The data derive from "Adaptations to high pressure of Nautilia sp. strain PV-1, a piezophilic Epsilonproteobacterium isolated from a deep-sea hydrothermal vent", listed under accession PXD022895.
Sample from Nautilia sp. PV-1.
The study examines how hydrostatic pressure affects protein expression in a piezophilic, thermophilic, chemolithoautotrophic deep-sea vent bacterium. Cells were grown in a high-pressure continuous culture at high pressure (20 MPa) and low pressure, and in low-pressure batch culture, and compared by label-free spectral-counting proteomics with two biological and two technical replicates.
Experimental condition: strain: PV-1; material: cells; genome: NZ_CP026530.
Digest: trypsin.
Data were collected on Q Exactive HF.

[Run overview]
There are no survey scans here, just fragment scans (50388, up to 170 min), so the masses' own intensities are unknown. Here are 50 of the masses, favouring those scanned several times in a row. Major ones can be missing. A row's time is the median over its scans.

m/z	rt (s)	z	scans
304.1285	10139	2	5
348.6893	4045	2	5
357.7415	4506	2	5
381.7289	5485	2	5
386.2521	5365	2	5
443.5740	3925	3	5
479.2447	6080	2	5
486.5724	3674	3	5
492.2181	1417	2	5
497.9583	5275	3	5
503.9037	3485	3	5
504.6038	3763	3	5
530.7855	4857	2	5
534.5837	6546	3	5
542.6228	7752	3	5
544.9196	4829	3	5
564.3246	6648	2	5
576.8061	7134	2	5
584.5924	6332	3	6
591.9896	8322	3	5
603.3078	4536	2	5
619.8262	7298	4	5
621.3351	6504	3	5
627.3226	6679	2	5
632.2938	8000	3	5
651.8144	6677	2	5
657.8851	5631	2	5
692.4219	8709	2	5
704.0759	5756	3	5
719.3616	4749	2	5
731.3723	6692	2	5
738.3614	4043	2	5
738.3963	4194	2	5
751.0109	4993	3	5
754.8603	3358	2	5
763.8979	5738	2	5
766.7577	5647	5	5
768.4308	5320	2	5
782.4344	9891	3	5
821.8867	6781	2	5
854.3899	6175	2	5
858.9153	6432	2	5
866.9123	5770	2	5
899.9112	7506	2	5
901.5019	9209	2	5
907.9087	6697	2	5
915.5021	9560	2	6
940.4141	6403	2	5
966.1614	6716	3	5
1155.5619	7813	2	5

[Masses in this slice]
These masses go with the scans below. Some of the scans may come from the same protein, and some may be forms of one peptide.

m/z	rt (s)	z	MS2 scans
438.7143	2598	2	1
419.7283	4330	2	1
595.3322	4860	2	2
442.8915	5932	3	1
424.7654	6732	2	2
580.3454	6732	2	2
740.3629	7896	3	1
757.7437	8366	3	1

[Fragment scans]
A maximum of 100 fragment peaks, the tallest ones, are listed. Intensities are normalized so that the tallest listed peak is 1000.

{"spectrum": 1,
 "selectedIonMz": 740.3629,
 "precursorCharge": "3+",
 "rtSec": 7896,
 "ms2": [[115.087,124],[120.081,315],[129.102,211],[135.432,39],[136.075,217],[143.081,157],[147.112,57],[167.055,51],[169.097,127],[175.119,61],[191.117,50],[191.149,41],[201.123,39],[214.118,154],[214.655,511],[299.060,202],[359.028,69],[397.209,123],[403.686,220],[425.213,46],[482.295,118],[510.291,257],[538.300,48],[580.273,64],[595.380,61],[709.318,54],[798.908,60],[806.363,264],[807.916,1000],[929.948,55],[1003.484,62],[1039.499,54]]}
Likeliest peptide: AAAFEDPRFPPLTPEEFER (confidence 90%)
From: AMMECR1 domain-containing protein (NAMH_1747, B9L6Y4, Nautilia profundicola)
What each peak is:
| m/z | ion |
|---|---|
| 115.087 | a2 |
| 120.081 | imm F |
| 143.081 | b2 |
| 175.119 | y1 |
| 214.118 | b3 |
| 403.686 | y6(2+) |
| 580.273 | y4 |
| 709.318 | y5 |
| 798.908 | y13-H2O(2+) |
| 806.363 | y6 |
| 807.916 | y13(2+) |
| 929.948 | y15(2+) |
| 1003.484 | y16(2+) |

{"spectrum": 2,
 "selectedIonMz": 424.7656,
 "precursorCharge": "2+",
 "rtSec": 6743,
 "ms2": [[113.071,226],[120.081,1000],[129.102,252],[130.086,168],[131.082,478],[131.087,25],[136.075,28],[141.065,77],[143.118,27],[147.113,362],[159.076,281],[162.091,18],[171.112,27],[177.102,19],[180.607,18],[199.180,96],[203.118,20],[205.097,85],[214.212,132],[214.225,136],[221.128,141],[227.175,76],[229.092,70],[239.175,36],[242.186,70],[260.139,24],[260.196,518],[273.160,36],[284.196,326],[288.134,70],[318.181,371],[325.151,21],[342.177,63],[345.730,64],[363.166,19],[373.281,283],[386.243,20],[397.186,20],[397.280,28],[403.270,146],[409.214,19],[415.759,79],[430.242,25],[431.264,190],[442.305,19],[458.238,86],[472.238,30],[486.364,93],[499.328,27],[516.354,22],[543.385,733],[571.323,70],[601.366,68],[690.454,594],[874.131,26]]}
Likeliest peptide: GTFGIILK (confidence 99%)
From: Uncharacterized protein (NAMH_0567, B9L8M5, Nautilia profundicola)
What each peak is:
| m/z | ion |
|---|---|
| 120.081 | imm F |
| 129.102 | y1-H2O |
| 130.086 | y1-NH3 |
| 131.082 | a2 |
| 141.065 | b2-H2O |
| 143.118 | int(GI-CO) |
| 147.113 | y1 |
| 159.076 | b2 |
| 171.112 | int(GI) |
| 177.102 | int(FG-CO) |
| 199.180 | int(II-CO) |
| 205.097 | int(FG) |
| 227.175 | int(II) |
| 242.186 | y2-H2O |
| 260.196 | y2 |
| 284.196 | int(GII) |
| 288.134 | b3-H2O |
| 318.181 | int(FGI) |
| 345.730 | y6(2+) |
| 363.166 | b4 |
| 373.281 | y3 |
| 397.280 | int(GIIL) |
| 415.759 | prec-H2O(2+) |
| 431.264 | int(FGII) |
| 458.238 | b5-H2O |
| 486.364 | y4 |
| 543.385 | y5 |
| 571.323 | b6-H2O |
| 690.454 | y6 |

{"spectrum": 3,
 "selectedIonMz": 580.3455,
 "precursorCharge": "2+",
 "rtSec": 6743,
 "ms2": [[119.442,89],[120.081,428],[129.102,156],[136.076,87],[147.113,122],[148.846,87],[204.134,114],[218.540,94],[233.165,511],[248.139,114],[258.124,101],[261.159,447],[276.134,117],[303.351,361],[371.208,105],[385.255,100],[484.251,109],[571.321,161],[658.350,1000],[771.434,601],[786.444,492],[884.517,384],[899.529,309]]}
Likeliest peptide: LFIAANNLVGK (confidence 90%)
From: Polysaccharide biosynthesis protein (NAMH_1609, B9L6K8, Nautilia profundicola)
What each peak is:
| m/z | ion |
|---|---|
| 120.081 | imm F |
| 129.102 | y1-H2O |
| 147.113 | y1 |
| 204.134 | y2 |
| 233.165 | a2 |
| 261.159 | b2 |
| 786.444 | y8 |
| 899.529 | y9 |

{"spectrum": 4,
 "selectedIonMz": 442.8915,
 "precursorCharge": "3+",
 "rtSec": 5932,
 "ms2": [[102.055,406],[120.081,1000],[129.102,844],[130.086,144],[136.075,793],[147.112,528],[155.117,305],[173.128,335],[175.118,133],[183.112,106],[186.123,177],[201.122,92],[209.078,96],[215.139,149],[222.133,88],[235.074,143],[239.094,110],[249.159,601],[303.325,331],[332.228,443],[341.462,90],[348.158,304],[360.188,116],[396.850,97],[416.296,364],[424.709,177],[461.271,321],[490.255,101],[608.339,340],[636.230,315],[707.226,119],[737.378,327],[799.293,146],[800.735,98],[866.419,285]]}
Likeliest peptide: M[+15.9949]SILEEFEGKK (confidence 99%)
From: AMMECR1 domain-containing protein (NAMH_1747, B9L6Y4, Nautilia profundicola)
What each peak is:
| m/z | ion |
|---|---|
| 102.055 | imm E |
| 120.081 | imm F |
| 129.102 | y1-H2O |
| 130.086 | y1-NH3 |
| 147.112 | y1 |
| 173.128 | int(SI-CO) |
| 183.112 | int(SI-H2O) |
| 186.123 | int(GK) |
| 201.122 | int(SI) |
| 222.133 | y4-H2O(2+) |
| 235.074 | b2 |
| 332.228 | y3 |
| 348.158 | b3 |
| 360.188 | y6-H2O(2+) |
| 424.709 | y7-H2O(2+) |
| 461.271 | y4 |
| 490.255 | y8(2+) |
| 608.339 | y5 |
| 737.378 | y6 |
| 866.419 | y7 |

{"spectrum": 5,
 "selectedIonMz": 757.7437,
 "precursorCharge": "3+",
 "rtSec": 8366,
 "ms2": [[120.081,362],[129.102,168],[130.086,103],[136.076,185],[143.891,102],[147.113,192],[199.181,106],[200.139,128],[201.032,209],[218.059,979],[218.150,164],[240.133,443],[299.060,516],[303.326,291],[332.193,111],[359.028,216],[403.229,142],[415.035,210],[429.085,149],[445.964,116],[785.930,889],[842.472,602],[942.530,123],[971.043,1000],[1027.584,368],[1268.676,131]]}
Likeliest peptide: GC[+57.0215]IGSILPYRPLIDDVVANAK (confidence 90%)
From: AMMECR1 domain-containing protein (NAMH_1747, B9L6Y4, Nautilia profundicola)
What each peak is:
| m/z | ion |
|---|---|
| 129.102 | y1-H2O |
| 130.086 | y1-NH3 |
| 136.076 | imm Y |
| 147.113 | y1 |
| 200.139 | y2-H2O |
| 218.059 | b2 |
| 218.150 | y2 |
| 332.193 | y3 |
| 403.229 | y4 |
| 785.930 | y14(2+) |
| 842.472 | y15(2+) |
| 942.530 | y17(2+) |
| 971.043 | y18(2+) |
| 1027.584 | y19(2+) |

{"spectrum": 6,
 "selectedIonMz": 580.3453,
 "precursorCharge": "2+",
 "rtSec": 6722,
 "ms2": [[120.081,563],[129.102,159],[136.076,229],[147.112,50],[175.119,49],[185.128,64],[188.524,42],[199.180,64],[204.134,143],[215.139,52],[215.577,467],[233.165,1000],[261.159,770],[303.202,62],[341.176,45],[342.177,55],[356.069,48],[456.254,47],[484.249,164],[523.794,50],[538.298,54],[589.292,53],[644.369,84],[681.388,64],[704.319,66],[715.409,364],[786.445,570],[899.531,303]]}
Same precursor as scan 3 and at about the same time. The peaks in common include that scan's b2, y1, y2, y8 and y9.
Likeliest peptide: LFIAANNLVGK (confidence 99%)
From: Polysaccharide biosynthesis protein (NAMH_1609, B9L6K8, Nautilia profundicola)
What each peak is:
| m/z | ion |
|---|---|
| 120.081 | imm F |
| 129.102 | y1-H2O |
| 147.112 | y1 |
| 185.128 | int(IA) |
| 204.134 | y2 |
| 233.165 | a2 |
| 261.159 | b2 |
| 303.202 | y3 |
| 342.177 | int(NNL) |
| 644.369 | y6 |
| 715.409 | y7 |
| 786.445 | y8 |
| 899.531 | y9 |

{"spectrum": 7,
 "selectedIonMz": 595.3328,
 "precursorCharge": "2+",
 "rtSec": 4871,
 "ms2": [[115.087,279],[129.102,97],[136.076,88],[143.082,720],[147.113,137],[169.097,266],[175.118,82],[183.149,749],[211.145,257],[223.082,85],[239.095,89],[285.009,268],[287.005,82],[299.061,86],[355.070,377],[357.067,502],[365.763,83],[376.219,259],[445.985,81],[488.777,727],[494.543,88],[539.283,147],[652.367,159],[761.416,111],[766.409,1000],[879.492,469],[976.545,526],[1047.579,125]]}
Likeliest peptide: AAAPINLYGATK (confidence 99%)
From: Polysaccharide biosynthesis protein (NAMH_1609, B9L6K8, Nautilia profundicola)
What each peak is:
| m/z | ion |
|---|---|
| 115.087 | a2 |
| 129.102 | y1-H2O |
| 136.076 | imm Y |
| 143.082 | b2 |
| 147.113 | y1 |
| 169.097 | int(AP) |
| 183.149 | int(PI-CO) |
| 211.145 | int(PI) |
| 376.219 | y4 |
| 488.777 | y9(2+) |
| 539.283 | y5 |
| 652.367 | y6 |
| 766.409 | y7 |
| 879.492 | y8 |
| 976.545 | y9 |
| 1047.579 | y10 |

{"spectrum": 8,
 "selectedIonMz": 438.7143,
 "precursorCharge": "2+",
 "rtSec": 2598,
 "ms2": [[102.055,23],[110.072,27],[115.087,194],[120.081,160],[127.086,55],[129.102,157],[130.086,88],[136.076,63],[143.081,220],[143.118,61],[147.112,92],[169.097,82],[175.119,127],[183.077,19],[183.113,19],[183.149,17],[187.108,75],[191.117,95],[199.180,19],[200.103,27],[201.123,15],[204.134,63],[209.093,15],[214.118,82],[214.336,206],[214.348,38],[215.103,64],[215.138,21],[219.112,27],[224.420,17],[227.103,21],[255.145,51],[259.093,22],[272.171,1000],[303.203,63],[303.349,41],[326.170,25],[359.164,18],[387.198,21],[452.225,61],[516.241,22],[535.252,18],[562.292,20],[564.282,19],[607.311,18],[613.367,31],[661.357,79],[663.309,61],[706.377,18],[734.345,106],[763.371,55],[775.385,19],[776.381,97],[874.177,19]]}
Against scan 1, this peptide measures about 1342.65 Da lighter. The peaks in common include scan 1's b2, b3 and y1.
Likeliest peptide: AAAFEDPR (confidence 99%)
From: AMMECR1 domain-containing protein (NAMH_1747, B9L6Y4, Nautilia profundicola)
What each peak is:
| m/z | ion |
|---|---|
| 102.055 | imm E |
| 115.087 | a2 |
| 120.081 | imm F |
| 143.081 | b2 |
| 175.119 | y1 |
| 191.117 | int(AF-CO) |
| 214.118 | b3 |
| 219.112 | int(AF) |
| 255.145 | y2-NH3 |
| 272.171 | y2 |
| 359.164 | y6-NH3(2+) |
| 387.198 | y3 |
| 516.241 | y4 |
| 663.309 | y5 |
| 734.345 | y6 |

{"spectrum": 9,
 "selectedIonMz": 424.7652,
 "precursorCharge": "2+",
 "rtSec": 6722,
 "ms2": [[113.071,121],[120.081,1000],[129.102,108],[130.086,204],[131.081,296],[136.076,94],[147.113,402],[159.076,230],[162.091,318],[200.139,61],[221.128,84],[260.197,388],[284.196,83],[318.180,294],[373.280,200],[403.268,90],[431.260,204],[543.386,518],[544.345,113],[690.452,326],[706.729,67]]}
The same precursor as scan 2 and at about the same time. Shared peaks include that scan's b2, y1, y2, y3, y5 and y6.
Likeliest peptide: GTFGIILK (confidence 99%)
From: Uncharacterized protein (NAMH_0567, B9L8M5, Nautilia profundicola)
What each peak is:
| m/z | ion |
|---|---|
| 120.081 | imm F |
| 129.102 | y1-H2O |
| 130.086 | y1-NH3 |
| 131.081 | a2 |
| 147.113 | y1 |
| 159.076 | b2 |
| 260.197 | y2 |
| 284.196 | int(GII) |
| 318.180 | int(FGI) |
| 373.280 | y3 |
| 543.386 | y5 |
| 690.452 | y6 |

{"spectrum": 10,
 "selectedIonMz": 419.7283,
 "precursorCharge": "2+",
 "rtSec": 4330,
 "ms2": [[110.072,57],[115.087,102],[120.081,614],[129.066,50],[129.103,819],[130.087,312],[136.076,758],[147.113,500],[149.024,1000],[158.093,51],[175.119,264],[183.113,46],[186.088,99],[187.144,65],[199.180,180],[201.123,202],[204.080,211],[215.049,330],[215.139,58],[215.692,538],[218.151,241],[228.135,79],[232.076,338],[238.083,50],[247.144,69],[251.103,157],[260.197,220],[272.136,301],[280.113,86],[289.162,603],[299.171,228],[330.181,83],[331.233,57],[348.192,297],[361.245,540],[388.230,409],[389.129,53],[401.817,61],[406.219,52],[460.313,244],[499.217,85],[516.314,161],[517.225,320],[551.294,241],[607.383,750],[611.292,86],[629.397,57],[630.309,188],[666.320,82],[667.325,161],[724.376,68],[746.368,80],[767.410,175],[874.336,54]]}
Likeliest peptide: AC[+57.0215]FVTLK (confidence 98%)
From: AMMECR1 domain-containing protein (NAMH_1747, B9L6Y4, Nautilia profundicola)
What each peak is:
| m/z | ion |
|---|---|
| 120.081 | imm F |
| 129.103 | y1-H2O |
| 130.087 | y1-NH3 |
| 147.113 | y1 |
| 204.080 | a2 |
| 232.076 | b2 |
| 260.197 | y2 |
| 330.181 | int(FVT-H2O) |
| 348.192 | int(FVT) |
| 361.245 | y3 |
| 460.313 | y4 |
| 607.383 | y5 |
| 767.410 | y6 |

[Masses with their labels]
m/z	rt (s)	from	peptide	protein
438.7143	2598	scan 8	AAAFEDPR	AMMECR1 domain-containing protein (B9L6Y4)
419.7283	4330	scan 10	AC[+57.0215]FVTLK	AMMECR1 domain-containing protein (B9L6Y4)
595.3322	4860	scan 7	AAAPINLYGATK	Polysaccharide biosynthesis protein (B9L6K8)
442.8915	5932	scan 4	M[+15.9949]SILEEFEGKK	AMMECR1 domain-containing protein (B9L6Y4)
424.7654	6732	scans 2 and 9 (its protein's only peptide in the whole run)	GTFGIILK	Uncharacterized protein (B9L8M5) (rests on one peptide)
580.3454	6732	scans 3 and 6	LFIAANNLVGK	Polysaccharide biosynthesis protein (B9L6K8)
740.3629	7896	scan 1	AAAFEDPRFPPLTPEEFER	AMMECR1 domain-containing protein (B9L6Y4)
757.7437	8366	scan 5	GC[+57.0215]IGSILPYRPLIDDVVANAK	AMMECR1 domain-containing protein (B9L6Y4)

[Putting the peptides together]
- Scans 1, 4, 5, 8 and 10: 5 peptides of AMMECR1 domain-containing protein (NAMH_1747, B9L6Y4, Nautilia profundicola). These scans cover residues 13-23, 42-48 and 60-99 of its 190 residues.
- Scans 3, 6 and 7: 2 peptides of Polysaccharide biosynthesis protein (NAMH_1609, B9L6K8, Nautilia profundicola). These scans cover residues 128-139 and 145-155 of its 329 residues.